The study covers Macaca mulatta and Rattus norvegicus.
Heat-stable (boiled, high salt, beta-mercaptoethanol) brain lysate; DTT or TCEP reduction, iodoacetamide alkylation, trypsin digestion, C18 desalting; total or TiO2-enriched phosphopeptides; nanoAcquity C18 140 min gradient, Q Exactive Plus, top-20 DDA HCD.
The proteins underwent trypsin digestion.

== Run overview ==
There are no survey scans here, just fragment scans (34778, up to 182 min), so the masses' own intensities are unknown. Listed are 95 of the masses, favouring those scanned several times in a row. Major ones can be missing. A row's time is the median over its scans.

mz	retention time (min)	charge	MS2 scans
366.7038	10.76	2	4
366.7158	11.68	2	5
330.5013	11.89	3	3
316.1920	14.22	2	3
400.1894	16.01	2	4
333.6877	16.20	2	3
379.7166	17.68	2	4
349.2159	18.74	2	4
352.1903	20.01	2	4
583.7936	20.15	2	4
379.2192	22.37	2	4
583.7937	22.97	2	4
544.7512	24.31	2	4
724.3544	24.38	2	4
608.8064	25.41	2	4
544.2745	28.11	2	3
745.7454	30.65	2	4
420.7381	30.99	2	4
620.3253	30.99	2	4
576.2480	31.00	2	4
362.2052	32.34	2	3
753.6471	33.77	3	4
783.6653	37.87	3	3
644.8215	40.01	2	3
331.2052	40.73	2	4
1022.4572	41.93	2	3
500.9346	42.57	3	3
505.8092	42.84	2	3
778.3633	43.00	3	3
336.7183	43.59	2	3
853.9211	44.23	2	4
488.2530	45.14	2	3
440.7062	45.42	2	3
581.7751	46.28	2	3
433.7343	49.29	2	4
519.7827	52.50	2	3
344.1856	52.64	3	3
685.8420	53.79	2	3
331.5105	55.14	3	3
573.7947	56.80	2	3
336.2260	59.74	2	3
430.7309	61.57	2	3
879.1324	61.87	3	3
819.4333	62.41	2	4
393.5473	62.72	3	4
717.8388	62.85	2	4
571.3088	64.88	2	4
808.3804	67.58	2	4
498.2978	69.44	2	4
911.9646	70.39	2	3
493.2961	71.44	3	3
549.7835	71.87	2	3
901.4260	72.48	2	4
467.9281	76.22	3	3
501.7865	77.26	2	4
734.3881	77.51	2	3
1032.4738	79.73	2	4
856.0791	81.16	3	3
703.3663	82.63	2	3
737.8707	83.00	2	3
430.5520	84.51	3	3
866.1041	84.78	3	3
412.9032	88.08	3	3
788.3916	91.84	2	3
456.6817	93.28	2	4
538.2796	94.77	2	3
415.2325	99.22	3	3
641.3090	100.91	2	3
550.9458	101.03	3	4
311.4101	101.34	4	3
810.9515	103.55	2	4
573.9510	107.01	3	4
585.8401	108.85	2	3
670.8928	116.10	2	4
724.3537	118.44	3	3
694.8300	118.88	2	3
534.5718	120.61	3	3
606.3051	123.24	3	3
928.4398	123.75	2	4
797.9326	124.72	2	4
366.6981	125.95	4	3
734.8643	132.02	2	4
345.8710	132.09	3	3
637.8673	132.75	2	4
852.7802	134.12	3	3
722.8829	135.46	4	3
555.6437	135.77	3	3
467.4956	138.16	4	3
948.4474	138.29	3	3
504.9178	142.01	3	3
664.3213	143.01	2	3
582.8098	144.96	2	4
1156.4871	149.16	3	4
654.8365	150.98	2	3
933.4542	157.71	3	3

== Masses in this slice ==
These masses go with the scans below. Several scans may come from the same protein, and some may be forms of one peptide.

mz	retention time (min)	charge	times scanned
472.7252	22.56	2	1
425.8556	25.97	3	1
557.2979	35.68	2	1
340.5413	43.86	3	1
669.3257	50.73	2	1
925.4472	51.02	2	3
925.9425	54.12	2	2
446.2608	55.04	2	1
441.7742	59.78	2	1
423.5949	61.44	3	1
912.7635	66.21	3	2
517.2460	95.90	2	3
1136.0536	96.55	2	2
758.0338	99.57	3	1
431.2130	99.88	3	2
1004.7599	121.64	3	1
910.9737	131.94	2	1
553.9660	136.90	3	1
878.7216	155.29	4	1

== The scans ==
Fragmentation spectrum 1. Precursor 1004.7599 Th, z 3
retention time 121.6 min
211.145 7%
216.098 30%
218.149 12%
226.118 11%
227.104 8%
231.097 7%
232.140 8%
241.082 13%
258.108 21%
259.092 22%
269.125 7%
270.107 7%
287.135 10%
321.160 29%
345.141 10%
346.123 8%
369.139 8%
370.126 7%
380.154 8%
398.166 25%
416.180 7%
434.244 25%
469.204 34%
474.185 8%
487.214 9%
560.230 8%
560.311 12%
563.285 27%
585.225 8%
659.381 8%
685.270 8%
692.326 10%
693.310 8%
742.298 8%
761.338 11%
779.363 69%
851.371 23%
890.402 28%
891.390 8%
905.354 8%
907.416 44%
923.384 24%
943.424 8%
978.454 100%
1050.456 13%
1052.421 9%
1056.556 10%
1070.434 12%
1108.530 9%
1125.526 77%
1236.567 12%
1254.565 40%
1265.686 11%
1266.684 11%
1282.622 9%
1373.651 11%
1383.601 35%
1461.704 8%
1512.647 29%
Sequence: EGTQASEGYFSQSQEEEFAQSEELCAK
Assignment confidence: 99%
Alternative assignments: n/a
Peak assignments: {"978.454": "y9", "1125.526": "y10", "779.363": "y7", "907.416": "y8", "1254.565": "y11", "1383.601": "y12", "469.204": "b5-18", "216.098": "internal SQ", "321.160": "y3", "1512.647": "y13", "890.402": "y8-17", "563.285": "y5", "398.166": "b4-18", "434.244": "y4", "923.384": "b9", "259.092": "internal EE", "258.108": "internal QE", "241.082": "internal EE-18", "1070.434": "b10", "1236.567": "y11-18", "218.149": "y2", "761.338": "y7-18", "287.135": "internal GTQ", "345.141": "internal SQE", "692.326": "y6", "1052.421": "b10-18", "487.214": "b5", "905.354": "b9-18", "346.123": "internal SEE", "685.270": "b7-18", "742.298": "b8-18", "474.185": "internal SQEE", "270.107": "b3-18", "269.125": "internal GTQ-18", "416.180": "b4", "231.097": "internal EE-28"}

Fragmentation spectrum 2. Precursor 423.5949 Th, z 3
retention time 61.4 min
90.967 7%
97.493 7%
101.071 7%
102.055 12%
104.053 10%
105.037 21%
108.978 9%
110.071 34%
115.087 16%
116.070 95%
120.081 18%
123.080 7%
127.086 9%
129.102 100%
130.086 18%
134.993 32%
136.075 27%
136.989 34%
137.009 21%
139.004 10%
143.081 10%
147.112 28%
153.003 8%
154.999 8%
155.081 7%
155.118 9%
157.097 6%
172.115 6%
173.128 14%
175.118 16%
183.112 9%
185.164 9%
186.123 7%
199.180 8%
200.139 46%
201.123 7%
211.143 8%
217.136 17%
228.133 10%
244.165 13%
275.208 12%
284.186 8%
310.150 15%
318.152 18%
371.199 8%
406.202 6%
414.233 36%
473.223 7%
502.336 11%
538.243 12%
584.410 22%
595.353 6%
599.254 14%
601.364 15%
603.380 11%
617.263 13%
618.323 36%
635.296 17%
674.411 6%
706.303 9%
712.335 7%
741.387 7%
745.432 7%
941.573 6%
Sequence: AAGKGPLATGGIKK
Assignment confidence: 90%
Alternative assignments: n/a
Peak assignments: {"129.102": "y1-18", "147.112": "y1", "130.086": "y1-17", "115.087": "a2", "275.208": "y2", "502.336": "y5", "603.380": "y6", "143.081": "b2", "674.411": "y7", "595.353": "b7", "941.573": "y10"}

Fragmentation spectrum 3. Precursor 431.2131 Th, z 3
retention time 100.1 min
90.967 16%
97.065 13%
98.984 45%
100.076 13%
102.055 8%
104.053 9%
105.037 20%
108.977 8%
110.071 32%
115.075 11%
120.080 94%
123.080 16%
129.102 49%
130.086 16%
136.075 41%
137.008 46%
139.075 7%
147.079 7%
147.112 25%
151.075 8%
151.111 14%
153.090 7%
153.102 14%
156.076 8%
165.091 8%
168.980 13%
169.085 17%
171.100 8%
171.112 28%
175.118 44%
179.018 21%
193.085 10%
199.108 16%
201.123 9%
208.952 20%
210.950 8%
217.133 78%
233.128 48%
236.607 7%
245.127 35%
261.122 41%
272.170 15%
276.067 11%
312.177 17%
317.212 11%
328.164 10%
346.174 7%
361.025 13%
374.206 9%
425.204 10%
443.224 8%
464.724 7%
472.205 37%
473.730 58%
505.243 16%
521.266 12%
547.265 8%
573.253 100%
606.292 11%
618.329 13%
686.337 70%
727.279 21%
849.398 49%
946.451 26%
Sequence: TPFPYITC[+57.0215]HR
Assignment confidence: 99%
Alternative assignments: n/a
Peak assignments: {"573.253": "y4", "120.080": "imm F", "217.133": "internal PF-28", "686.337": "y5", "473.730": "y7^2", "849.398": "y6", "233.128": "internal PY-28", "175.118": "y1", "136.075": "imm Y", "261.122": "internal PY", "472.205": "y3", "245.127": "internal PF", "110.071": "imm H", "171.112": "a2", "946.451": "y7", "312.177": "y2", "505.243": "internal PFPY", "199.108": "b2", "618.329": "internal PFPYI", "606.292": "b5", "425.204": "y6^2", "328.164": "b3-18", "374.206": "internal PYI", "547.265": "y8^2", "443.224": "b4", "464.724": "y7-18^2", "346.174": "b3", "236.607": "y3^2"}

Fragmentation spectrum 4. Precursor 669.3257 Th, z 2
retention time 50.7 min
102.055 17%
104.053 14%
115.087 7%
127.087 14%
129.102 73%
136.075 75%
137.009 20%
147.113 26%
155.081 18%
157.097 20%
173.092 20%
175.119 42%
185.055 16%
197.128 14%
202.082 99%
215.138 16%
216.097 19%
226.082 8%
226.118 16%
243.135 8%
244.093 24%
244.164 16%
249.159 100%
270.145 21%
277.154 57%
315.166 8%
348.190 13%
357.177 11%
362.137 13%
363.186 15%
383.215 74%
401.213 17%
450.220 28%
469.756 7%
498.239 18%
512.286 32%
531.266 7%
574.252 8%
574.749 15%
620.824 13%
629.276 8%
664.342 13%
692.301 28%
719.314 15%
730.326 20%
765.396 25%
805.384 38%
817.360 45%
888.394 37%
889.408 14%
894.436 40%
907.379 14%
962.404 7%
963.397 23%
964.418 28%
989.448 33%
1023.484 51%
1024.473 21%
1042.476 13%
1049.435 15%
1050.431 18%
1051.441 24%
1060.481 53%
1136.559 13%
Sequence: SNIEETTISSQ[+0.9840]K
Assignment confidence: 98%
Alternative assignments: n/a
Peak assignments: {"202.082": "b2", "129.102": "y1-18", "1023.484": "y9", "894.436": "y8", "450.220": "y4", "147.113": "y1", "765.396": "y7", "102.055": "imm E", "185.055": "b2-17", "363.186": "y3", "1136.559": "y10", "664.342": "y6", "357.177": "internal NIE", "315.166": "b3"}

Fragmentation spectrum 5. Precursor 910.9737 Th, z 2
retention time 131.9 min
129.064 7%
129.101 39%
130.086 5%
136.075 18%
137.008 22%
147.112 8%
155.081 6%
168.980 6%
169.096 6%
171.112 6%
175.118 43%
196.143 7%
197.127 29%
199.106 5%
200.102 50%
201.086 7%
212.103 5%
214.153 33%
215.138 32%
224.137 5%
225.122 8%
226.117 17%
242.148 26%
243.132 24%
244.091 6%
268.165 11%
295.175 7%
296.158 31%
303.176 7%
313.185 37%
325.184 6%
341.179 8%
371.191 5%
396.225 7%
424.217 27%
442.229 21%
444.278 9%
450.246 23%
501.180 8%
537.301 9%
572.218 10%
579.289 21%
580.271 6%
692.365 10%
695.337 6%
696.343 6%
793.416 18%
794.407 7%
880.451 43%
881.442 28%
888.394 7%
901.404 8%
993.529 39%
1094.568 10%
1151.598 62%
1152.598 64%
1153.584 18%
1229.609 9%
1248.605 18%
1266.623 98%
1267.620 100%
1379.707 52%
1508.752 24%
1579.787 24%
Sequence: QLAALGDILSKYEEDR
Assignment confidence: 55%
Alternative assignments: QLAAGLDILSKYEEDR [5%]; something else [40%]
Peak assignments, taking the likeliest candidate: {"1267.620": "y10", "1152.598": "y9", "175.118": "y1", "313.185": "b3", "214.153": "a2", "296.158": "b3-17", "242.148": "b2", "1508.752": "y13", "1579.787": "y14", "136.075": "imm Y", "537.301": "b6-17", "225.122": "b2-17", "295.175": "b3-18", "224.137": "b2-18"}

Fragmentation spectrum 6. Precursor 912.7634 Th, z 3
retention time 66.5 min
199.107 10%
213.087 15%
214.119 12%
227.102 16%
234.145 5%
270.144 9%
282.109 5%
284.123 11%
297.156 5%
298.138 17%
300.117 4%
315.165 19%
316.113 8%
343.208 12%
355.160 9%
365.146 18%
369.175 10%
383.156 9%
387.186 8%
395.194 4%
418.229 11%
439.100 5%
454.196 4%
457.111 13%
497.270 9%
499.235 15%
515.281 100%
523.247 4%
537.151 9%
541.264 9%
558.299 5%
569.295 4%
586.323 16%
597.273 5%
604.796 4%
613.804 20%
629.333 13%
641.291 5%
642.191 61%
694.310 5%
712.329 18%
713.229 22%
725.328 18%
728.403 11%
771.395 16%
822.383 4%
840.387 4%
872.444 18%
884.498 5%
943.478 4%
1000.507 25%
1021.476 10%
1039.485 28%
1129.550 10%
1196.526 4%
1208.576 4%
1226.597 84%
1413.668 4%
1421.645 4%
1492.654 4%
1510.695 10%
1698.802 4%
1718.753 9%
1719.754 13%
Sequence: AAATPEPAMAQPDSTAPEGATGQAPPSSK
Assignment confidence: 99%
Alternative assignments: n/a
Peak assignments: {"515.281": "y5", "1226.597": "y13", "1039.485": "b11", "1000.507": "y11", "613.804": "y13^2", "315.165": "b4", "872.444": "y9", "298.138": "internal EPA", "586.323": "y6", "771.395": "y8", "227.102": "internal PE", "499.235": "internal PAMAQ", "213.087": "internal PD", "1719.754": "b18-17", "214.119": "b3", "284.123": "internal PEG", "418.229": "y4", "199.107": "internal TP", "1021.476": "b11-18", "369.175": "internal PPSS", "1129.550": "y12", "1510.695": "b16", "355.160": "internal APEG", "1718.753": "b18-18", "541.264": "b6", "497.270": "y5-18", "270.144": "internal ATP", "597.273": "internal PEPAMA", "297.156": "b4-18", "282.109": "internal PDS-18", "234.145": "y2", "300.117": "internal PDS", "1208.576": "y13-18", "822.383": "b9-18", "840.387": "b9", "943.478": "y10", "1492.654": "b16-18", "569.295": "y6-17", "604.796": "y13-18^2", "395.194": "internal PEPA", "523.247": "b6-18", "1421.645": "b15-18"}

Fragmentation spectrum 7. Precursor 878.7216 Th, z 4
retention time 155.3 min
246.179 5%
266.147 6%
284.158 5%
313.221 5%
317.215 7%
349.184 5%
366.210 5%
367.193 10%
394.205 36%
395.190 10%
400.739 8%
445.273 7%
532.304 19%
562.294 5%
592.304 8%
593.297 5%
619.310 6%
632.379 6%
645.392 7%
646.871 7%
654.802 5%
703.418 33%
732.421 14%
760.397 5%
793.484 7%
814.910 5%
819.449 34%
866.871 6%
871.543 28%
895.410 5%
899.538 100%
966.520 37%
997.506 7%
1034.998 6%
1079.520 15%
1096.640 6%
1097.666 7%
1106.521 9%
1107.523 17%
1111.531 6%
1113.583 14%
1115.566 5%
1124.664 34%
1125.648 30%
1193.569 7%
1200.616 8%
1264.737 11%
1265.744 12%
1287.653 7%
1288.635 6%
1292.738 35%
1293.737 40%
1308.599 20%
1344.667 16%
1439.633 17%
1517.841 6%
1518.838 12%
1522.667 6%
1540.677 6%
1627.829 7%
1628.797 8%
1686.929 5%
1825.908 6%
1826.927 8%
Sequence: no confident match

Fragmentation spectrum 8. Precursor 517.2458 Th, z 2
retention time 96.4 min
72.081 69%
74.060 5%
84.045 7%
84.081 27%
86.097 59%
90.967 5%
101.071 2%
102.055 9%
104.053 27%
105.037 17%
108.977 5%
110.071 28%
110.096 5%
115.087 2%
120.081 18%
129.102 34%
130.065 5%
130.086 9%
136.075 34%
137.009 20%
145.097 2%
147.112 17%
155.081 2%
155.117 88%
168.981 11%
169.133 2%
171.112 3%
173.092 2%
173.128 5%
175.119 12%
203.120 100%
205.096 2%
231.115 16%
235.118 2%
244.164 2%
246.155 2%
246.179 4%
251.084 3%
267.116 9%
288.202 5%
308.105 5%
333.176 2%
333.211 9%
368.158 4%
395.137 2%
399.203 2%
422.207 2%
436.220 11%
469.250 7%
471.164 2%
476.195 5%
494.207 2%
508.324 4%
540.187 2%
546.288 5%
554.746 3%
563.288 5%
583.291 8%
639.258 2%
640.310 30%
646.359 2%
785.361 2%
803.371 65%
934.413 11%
Sequence: VMYGFCSVK
Assignment confidence: 99%
Alternative assignments: n/a
Peak assignments: {"203.120": "a2", "72.081": "imm V", "803.371": "y7", "129.102": "y1-18", "136.075": "imm Y", "640.310": "y6", "104.053": "imm M", "84.081": "imm K-17", "120.081": "imm F", "147.112": "y1", "231.115": "b2", "436.220": "y4", "934.413": "y8", "130.086": "y1-17", "333.211": "y3", "583.291": "y5", "308.105": "internal GFC", "368.158": "internal YGF", "246.179": "y2", "251.084": "internal FC", "395.137": "internal GFCS", "205.096": "internal GF", "785.361": "y7-18", "471.164": "internal YGFC"}

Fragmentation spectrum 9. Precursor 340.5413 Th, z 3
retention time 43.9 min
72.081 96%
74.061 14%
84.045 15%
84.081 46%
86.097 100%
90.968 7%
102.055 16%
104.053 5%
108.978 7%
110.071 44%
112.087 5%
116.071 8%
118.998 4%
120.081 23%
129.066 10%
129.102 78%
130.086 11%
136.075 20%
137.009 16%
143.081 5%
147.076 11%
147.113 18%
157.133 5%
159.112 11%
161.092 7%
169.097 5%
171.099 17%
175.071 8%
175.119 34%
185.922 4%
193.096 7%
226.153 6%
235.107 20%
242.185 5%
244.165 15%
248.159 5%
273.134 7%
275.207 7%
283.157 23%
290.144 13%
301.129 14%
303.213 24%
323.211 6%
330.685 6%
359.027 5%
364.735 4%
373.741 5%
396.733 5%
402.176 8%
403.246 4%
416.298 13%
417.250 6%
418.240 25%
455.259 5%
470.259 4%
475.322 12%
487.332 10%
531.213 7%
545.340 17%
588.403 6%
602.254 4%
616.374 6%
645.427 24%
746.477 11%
Sequence: VSSTGLSLKK
Assignment confidence: 99%
Alternative assignments: n/a
Peak assignments: {"86.097": "imm L/I", "72.081": "imm V", "129.102": "y1-18", "84.081": "imm K-17", "645.427": "y6", "147.113": "y1", "74.061": "y1^2", "475.322": "y4", "159.112": "a2", "130.086": "y1-17", "746.477": "y7", "275.207": "y2", "588.403": "y5", "373.741": "y7^2", "169.097": "b2-18", "364.735": "y7-18^2"}
Probably mixed in: HYTEAIKR [z=3] - y1 175.119, b2 301.129, y2 303.213, b3 402.176, y3 416.298, y4 487.332, b5 602.254, y5 616.374

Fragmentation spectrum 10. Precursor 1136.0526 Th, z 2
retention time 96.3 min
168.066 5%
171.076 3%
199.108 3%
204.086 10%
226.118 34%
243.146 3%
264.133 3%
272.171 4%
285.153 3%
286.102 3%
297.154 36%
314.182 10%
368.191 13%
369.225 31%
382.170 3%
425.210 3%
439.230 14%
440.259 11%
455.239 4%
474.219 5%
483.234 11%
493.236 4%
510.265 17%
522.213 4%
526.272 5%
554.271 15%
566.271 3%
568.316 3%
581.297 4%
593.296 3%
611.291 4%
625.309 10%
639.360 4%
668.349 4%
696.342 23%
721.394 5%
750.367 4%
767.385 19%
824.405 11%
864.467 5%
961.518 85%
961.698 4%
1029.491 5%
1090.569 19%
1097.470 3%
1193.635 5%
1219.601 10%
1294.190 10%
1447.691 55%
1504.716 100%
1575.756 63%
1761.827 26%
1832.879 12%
Sequence: AAAPQAWAGPMEEPPQAQAPPR
Assignment confidence: 99%
Alternative assignments: n/a
Peak assignments: {"961.518": "y9", "1575.756": "y15", "1447.691": "y13", "297.154": "internal APQ", "226.118": "internal PQ", "369.225": "y3", "1761.827": "y16", "696.342": "b7", "1090.569": "y10", "767.385": "b8", "510.265": "b6", "554.271": "internal PQAWA", "439.230": "b5", "368.191": "internal AAPQ", "1832.879": "y17", "440.259": "y4", "824.405": "b9", "483.234": "internal PQAW", "1219.601": "y11", "1029.491": "y19^2", "864.467": "y8", "611.291": "internal PQAWAG", "668.349": "a7", "272.171": "y2", "493.236": "b6-17", "750.367": "b8-17", "639.360": "y6", "568.316": "y5"}

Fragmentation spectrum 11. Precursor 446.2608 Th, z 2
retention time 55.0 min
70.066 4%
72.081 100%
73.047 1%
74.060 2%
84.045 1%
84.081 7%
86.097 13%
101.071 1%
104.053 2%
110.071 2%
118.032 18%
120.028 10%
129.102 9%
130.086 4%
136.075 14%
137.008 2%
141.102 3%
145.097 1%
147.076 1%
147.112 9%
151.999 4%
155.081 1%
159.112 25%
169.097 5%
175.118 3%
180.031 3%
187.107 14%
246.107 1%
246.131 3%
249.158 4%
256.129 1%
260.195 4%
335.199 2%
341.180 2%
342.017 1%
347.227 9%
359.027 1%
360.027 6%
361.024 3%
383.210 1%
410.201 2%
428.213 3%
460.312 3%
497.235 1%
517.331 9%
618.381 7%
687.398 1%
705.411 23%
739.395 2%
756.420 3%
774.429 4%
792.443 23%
Against scan 9, this peptide measures about 128.10 Da lighter. Recurring here: scan 9's y1. Moved by the same mass: scan 9's y4 to 347.227 (y3 here), y5 to 460.312 (y4 here), y6 to 517.331 (y5 here), y7 to 618.381 (y6 here).
Sequence: VSSTGLSLK
Assignment confidence: 99%
Alternative assignments: n/a
Peak assignments: {"72.081": "imm V", "159.112": "a2", "792.443": "y8", "705.411": "y7", "187.107": "b2", "86.097": "imm L/I", "517.331": "y5", "147.112": "y1", "347.227": "y3", "129.102": "y1-18", "84.081": "imm K-17", "618.381": "y6", "169.097": "b2-18", "130.086": "y1-17", "260.195": "y2", "774.429": "y8-18", "460.312": "y4", "74.060": "imm T", "256.129": "b3-18", "687.398": "y7-18", "246.107": "internal STG"}

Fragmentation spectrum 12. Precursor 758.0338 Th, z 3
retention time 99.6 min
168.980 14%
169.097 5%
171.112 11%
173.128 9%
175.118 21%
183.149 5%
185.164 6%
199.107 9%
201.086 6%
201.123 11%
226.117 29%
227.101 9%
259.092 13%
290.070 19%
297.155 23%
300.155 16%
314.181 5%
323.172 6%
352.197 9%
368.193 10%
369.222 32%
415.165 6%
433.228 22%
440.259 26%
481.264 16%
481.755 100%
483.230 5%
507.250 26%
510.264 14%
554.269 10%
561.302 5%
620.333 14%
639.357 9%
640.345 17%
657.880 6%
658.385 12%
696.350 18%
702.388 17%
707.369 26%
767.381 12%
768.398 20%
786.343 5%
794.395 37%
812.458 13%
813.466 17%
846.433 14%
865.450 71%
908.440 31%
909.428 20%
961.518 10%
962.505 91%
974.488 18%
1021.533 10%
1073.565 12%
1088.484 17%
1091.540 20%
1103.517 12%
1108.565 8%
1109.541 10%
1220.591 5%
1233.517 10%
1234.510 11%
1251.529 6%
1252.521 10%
Against scan 10, the neutral mass is about 0.99 Da heavier. Recurring here: scan 10's b6, b7, b8, y3, y4 and y6. Shifted by that mass: that scan's y8 to 865.450, y9 to 962.505, y10 to 1091.540, y11 to 1220.591.
Sequence: AAAPQAWAGPMEEPPQ[+0.9840]AQAPPR
Assignment confidence: 55%
Alternative assignments: AAAPQAWAGPMEEPPQAQ[+0.9840]APPR [45%]
Peak assignments, taking the likeliest candidate: {"481.755": "y9^2", "962.505": "y9", "865.450": "y8", "369.222": "y3", "226.117": "internal PQ", "440.259": "y4", "297.155": "internal APQ", "433.228": "y8^2", "175.118": "y1", "768.398": "y7", "1091.540": "y10", "696.350": "b7", "510.264": "b6", "259.092": "internal EE", "767.381": "b8", "368.193": "internal AAPQ", "554.269": "internal PQAWA", "639.357": "y6", "199.107": "internal EP-28", "227.101": "internal EP", "352.197": "y3-17", "201.086": "internal Q[+0.9840]A", "415.165": "internal GPME", "169.097": "internal AP", "483.230": "internal PQAW", "1220.591": "y11"}

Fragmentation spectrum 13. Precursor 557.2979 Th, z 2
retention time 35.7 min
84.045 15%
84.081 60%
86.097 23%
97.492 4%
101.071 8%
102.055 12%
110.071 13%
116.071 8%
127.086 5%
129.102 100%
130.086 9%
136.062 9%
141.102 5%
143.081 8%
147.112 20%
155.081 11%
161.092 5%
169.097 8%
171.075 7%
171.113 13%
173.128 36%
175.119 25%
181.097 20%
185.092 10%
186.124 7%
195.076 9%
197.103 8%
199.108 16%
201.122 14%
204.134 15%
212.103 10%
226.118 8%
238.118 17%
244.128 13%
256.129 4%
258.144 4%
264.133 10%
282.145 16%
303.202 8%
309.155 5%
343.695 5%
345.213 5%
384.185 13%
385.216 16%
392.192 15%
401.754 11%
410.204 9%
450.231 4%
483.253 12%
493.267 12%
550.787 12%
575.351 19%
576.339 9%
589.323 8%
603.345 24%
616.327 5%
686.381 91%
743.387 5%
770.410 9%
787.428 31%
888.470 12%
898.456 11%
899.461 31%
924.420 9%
Sequence: AGPTTPSAQVGK
Assignment confidence: 99%
Alternative assignments: n/a
Peak assignments: {"129.102": "y1-18", "686.381": "y7", "84.081": "imm K-17", "787.428": "y8", "147.112": "y1", "238.118": "internal GPT-18", "385.216": "y8-18^2", "84.045": "imm Q-17", "204.134": "y2", "384.185": "internal PSAQ", "483.253": "internal PSAQV", "493.267": "y10^2", "888.470": "y9", "770.410": "y8-17", "130.086": "y1-17", "410.204": "b5-18", "101.071": "a2", "226.118": "b3", "303.202": "y3", "589.323": "y6", "186.124": "y2-18", "343.695": "y7^2", "309.155": "b4-18", "256.129": "internal GPT"}

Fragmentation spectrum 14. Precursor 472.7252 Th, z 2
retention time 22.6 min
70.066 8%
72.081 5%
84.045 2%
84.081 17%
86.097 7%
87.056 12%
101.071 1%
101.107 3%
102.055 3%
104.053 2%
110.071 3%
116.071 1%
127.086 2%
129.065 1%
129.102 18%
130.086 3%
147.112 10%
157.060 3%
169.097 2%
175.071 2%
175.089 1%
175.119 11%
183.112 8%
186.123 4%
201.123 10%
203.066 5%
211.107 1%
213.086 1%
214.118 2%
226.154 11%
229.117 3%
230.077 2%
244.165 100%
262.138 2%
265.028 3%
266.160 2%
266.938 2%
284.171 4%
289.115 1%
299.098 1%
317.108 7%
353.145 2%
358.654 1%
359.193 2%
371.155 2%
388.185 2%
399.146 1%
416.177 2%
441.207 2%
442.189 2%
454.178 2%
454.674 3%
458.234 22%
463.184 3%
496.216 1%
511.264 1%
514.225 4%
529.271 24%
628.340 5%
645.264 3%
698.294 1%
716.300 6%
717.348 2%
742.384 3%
Sequence: SDNVAPADR
Assignment confidence: 99%
Alternative assignments: n/a
Peak assignments: {"529.271": "y5", "458.234": "y4", "87.056": "imm N", "175.119": "y1", "70.066": "imm P", "317.108": "b3", "628.340": "y6", "203.066": "b2", "72.081": "imm V", "742.384": "y7", "388.185": "a4", "175.071": "a2", "416.177": "b4", "441.207": "y4-17", "299.098": "b3-18", "399.146": "b4-17", "511.264": "y5-18", "289.115": "a3"}

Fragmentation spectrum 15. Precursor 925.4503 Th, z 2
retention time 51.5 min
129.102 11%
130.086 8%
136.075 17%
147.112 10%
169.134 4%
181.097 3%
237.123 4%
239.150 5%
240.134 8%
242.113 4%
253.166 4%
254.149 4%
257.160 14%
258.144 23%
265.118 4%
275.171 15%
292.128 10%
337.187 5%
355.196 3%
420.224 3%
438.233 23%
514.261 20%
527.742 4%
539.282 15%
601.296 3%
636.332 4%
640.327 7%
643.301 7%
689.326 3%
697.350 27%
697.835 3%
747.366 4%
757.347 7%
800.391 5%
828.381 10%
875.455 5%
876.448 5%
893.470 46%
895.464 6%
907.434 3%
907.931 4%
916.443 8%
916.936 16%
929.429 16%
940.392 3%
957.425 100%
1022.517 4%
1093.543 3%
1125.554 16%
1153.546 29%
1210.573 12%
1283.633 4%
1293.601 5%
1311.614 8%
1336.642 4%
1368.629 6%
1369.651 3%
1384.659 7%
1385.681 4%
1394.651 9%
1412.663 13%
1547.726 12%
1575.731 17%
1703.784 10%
Sequence: LREDENAEPVGTTYQK
Assignment confidence: 99%
Alternative assignments: n/a
Peak assignments: {"957.425": "b8", "893.470": "y8", "1153.546": "b10", "697.350": "y6", "258.144": "y2-17", "438.233": "y3", "514.261": "b4", "136.075": "imm Y", "1575.731": "b14", "916.936": "precursor-17^2", "1125.554": "a10", "929.429": "a8", "539.282": "y4", "275.171": "y2", "257.160": "y2-18", "1412.663": "b13", "1210.573": "b11", "1547.726": "a14", "129.102": "y1-18", "147.112": "y1", "292.128": "internal YQ", "828.381": "b7", "1703.784": "b15", "1394.651": "b13-18", "1311.614": "b12", "916.443": "precursor-18^2", "130.086": "y1-17", "643.301": "b5", "757.347": "b6", "640.327": "y5", "1384.659": "a13", "876.448": "y8-17", "800.391": "a7", "875.455": "y8-18", "1293.601": "b12-18", "253.166": "b2-17", "527.742": "b9^2", "1336.642": "y12", "254.149": "internal PVG", "1022.517": "y9", "265.118": "internal TY", "237.123": "internal TY-28", "420.224": "y3-18", "940.392": "b8-17", "697.835": "b13-18^2", "1093.543": "y10", "355.196": "internal PVGT"}

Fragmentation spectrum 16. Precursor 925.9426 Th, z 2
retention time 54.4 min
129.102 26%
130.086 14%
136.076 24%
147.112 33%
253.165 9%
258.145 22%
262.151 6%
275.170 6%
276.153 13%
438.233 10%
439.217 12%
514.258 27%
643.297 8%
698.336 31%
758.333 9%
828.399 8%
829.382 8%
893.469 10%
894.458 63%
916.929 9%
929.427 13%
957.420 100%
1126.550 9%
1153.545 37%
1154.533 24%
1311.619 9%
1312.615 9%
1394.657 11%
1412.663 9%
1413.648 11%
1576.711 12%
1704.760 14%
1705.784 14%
Against scan 15, the neutral mass is about 0.98 Da heavier. The peaks in common include scan 15's b4, b5, b7, b8, b10, b12, b13 and y1. Moved by the same mass: scan 15's b15 to 1704.760, y2 to 276.153, y3 to 439.217, y6 to 698.336, y8 to 894.458.
Sequence: LREDENAEPVGTTYQ[+0.9840]K
Assignment confidence: 85%
Alternative assignments: something else [15%]
Peak assignments: {"957.420": "b8", "894.458": "y8", "1153.545": "b10", "147.112": "y1", "698.336": "y6", "514.258": "b4", "129.102": "y1-18", "136.076": "imm Y", "258.145": "y2-18", "130.086": "y1-17", "1704.760": "b15", "929.427": "a8", "276.153": "y2", "439.217": "y3", "1394.657": "b13-18", "1312.615": "b12 13C", "1412.663": "b13", "1311.619": "b12", "253.165": "b2-17", "916.929": "precursor-18^2", "828.399": "b7", "643.297": "b5"}

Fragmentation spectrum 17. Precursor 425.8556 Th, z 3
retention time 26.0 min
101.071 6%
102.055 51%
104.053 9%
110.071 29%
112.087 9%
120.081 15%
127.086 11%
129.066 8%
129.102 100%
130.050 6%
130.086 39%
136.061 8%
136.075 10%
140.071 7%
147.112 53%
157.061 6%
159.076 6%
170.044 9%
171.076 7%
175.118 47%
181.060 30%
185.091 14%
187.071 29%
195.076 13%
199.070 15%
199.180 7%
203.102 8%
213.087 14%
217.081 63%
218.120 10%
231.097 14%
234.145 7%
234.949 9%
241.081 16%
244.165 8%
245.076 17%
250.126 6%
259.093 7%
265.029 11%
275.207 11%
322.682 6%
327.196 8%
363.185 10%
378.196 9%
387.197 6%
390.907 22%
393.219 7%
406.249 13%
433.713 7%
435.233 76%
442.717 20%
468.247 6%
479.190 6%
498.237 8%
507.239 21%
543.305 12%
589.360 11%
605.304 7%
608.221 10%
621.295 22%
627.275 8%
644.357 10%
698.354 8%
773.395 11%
Sequence: DEEEETHMKK
Assignment confidence: 99%
Alternative assignments: n/a
Peak assignments: {"129.102": "y1-18", "217.081": "a2", "147.112": "y1", "102.055": "imm E", "130.086": "y1-17", "110.071": "imm H", "507.239": "y8-18^2", "442.717": "y7-18^2", "245.076": "b2", "406.249": "y3", "543.305": "y4", "275.207": "y2", "773.395": "y6", "644.357": "y5", "378.196": "y6-18^2", "104.053": "imm M", "322.682": "y5^2", "387.197": "y6^2"}

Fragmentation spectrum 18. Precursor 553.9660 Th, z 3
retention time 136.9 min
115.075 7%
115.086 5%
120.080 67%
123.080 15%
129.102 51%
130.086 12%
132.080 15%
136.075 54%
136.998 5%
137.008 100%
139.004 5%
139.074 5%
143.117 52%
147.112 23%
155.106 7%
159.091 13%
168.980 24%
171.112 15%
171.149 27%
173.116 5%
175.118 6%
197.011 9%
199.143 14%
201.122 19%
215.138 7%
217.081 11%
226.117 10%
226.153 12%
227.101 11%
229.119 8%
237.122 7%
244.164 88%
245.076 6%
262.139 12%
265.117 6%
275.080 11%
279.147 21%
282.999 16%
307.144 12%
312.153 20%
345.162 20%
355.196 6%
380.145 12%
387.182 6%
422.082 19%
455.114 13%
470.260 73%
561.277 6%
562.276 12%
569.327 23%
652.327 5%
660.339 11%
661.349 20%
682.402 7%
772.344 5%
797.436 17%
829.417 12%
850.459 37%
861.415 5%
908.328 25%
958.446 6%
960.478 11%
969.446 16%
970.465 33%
Sequence: GIN[+0.9840]TLVTYDLVPEPK
Assignment confidence: 95%
Alternative assignments: n/a
Peak assignments: {"244.164": "y2", "470.260": "y4", "136.075": "imm Y", "143.117": "a2", "129.102": "y1-18", "147.112": "y1", "569.327": "y5", "797.436": "y7", "171.112": "b2", "380.145": "internal TYD", "226.153": "y2-18", "130.086": "y1-17", "682.402": "y6", "387.182": "b4", "355.196": "y3-18"}

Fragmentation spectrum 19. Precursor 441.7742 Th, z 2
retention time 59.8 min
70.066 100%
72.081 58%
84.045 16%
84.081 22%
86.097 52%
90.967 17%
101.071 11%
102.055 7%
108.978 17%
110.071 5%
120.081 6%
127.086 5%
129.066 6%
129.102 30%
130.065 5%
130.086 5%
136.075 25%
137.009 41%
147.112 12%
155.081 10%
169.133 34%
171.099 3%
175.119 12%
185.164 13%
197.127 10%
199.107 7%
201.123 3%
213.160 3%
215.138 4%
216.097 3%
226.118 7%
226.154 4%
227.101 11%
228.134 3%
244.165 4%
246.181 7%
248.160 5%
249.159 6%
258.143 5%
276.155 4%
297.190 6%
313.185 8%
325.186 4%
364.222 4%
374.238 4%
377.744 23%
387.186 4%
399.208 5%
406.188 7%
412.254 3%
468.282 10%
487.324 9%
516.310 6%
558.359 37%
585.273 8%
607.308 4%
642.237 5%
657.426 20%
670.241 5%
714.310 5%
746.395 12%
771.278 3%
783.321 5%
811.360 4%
Sequence: AGPVAIQVK
Assignment confidence: 99%
Alternative assignments: n/a
Peak assignments: {"70.066": "imm P", "72.081": "imm V", "86.097": "imm L/I", "558.359": "y5", "169.133": "internal PV-28", "129.102": "y1-18", "377.744": "y7^2", "84.081": "imm K-17", "657.426": "y6", "84.045": "imm Q-17", "147.112": "y1", "101.071": "a2", "197.127": "internal PV", "155.081": "internal GP", "487.324": "y4", "313.185": "internal AIQ", "246.181": "y2", "226.118": "b3", "129.066": "b2", "297.190": "a4", "130.086": "y1-17", "127.086": "internal GP-28", "244.165": "y4^2", "374.238": "y3", "325.186": "b4", "228.134": "internal QV", "412.254": "internal VAIQ"}

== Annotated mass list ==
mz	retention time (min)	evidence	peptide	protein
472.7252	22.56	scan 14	SDNVAPADR	CAMKV
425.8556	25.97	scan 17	DEEEETHMKK	DBN1
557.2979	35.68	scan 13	AGPTTPSAQVGK	TCOF1
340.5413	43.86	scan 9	VSSTGLSLKK	INA
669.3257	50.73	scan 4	SNIEETTISSQ[+0.9840]K	INA
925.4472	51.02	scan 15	LREDENAEPVGTTYQK	DBN1
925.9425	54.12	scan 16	LREDENAEPVGTTYQ[+0.9840]K	DBN1
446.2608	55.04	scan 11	VSSTGLSLK	INA
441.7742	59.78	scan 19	AGPVAIQVK	TCOF1
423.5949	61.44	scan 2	AAGKGPLATGGIKK	Coiled-coil domain-containing protein 72 (F7H2I7)
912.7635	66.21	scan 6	AAATPEPAMAQPDSTAPEGATGQAPPSSK	CAMKV
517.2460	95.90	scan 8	VMYGFCSVK	DBN1
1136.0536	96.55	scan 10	AAAPQAWAGPMEEPPQAQAPPR	DBN1
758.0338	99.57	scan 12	AAAPQAWAGPMEEPPQ[+0.9840]AQAPPR (site uncertain)	DBN1
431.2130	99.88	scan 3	TPFPYITC[+57.0215]HR	DBN1
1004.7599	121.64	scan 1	EGTQASEGYFSQSQEEEFAQSEELCAK	DBN1
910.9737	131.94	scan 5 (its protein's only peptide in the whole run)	QLAALGDILSKYEEDR (uncertain)	ARHGEF11, if the peptide is right (rests on one peptide)
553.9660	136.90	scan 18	GIN[+0.9840]TLVTYDLVPEPK	COX5A
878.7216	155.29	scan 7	no label	-

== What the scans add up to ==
- Scans 1, 3, 8, 10, 12, 15, 16 and 17: 6 peptides of Drebrin (DBN1, F6WFH5). These scans cover residues 63-71, 150-165, 262-271, 346-355, 437-458 and 635-661 of its 695 residues.
- Scans 4, 9 and 11: 3 peptides of Vimentin (INA, F7DY27). These scans cover residues 439-448 and 487-498 of its 499 residues.
- Scans 6 and 14: 2 peptides of CaM kinase-like vesicle-associated protein (CAMKV, H9FZN0). These scans cover residues 376-384 and 456-484 of its 501 residues.
- Scans 13 and 19: 2 peptides of Treacle ribosome biogenesis factor 1 (TCOF1, A0A5F8AIZ1). These scans cover residues 605-616 and 717-725 of its 1652 residues.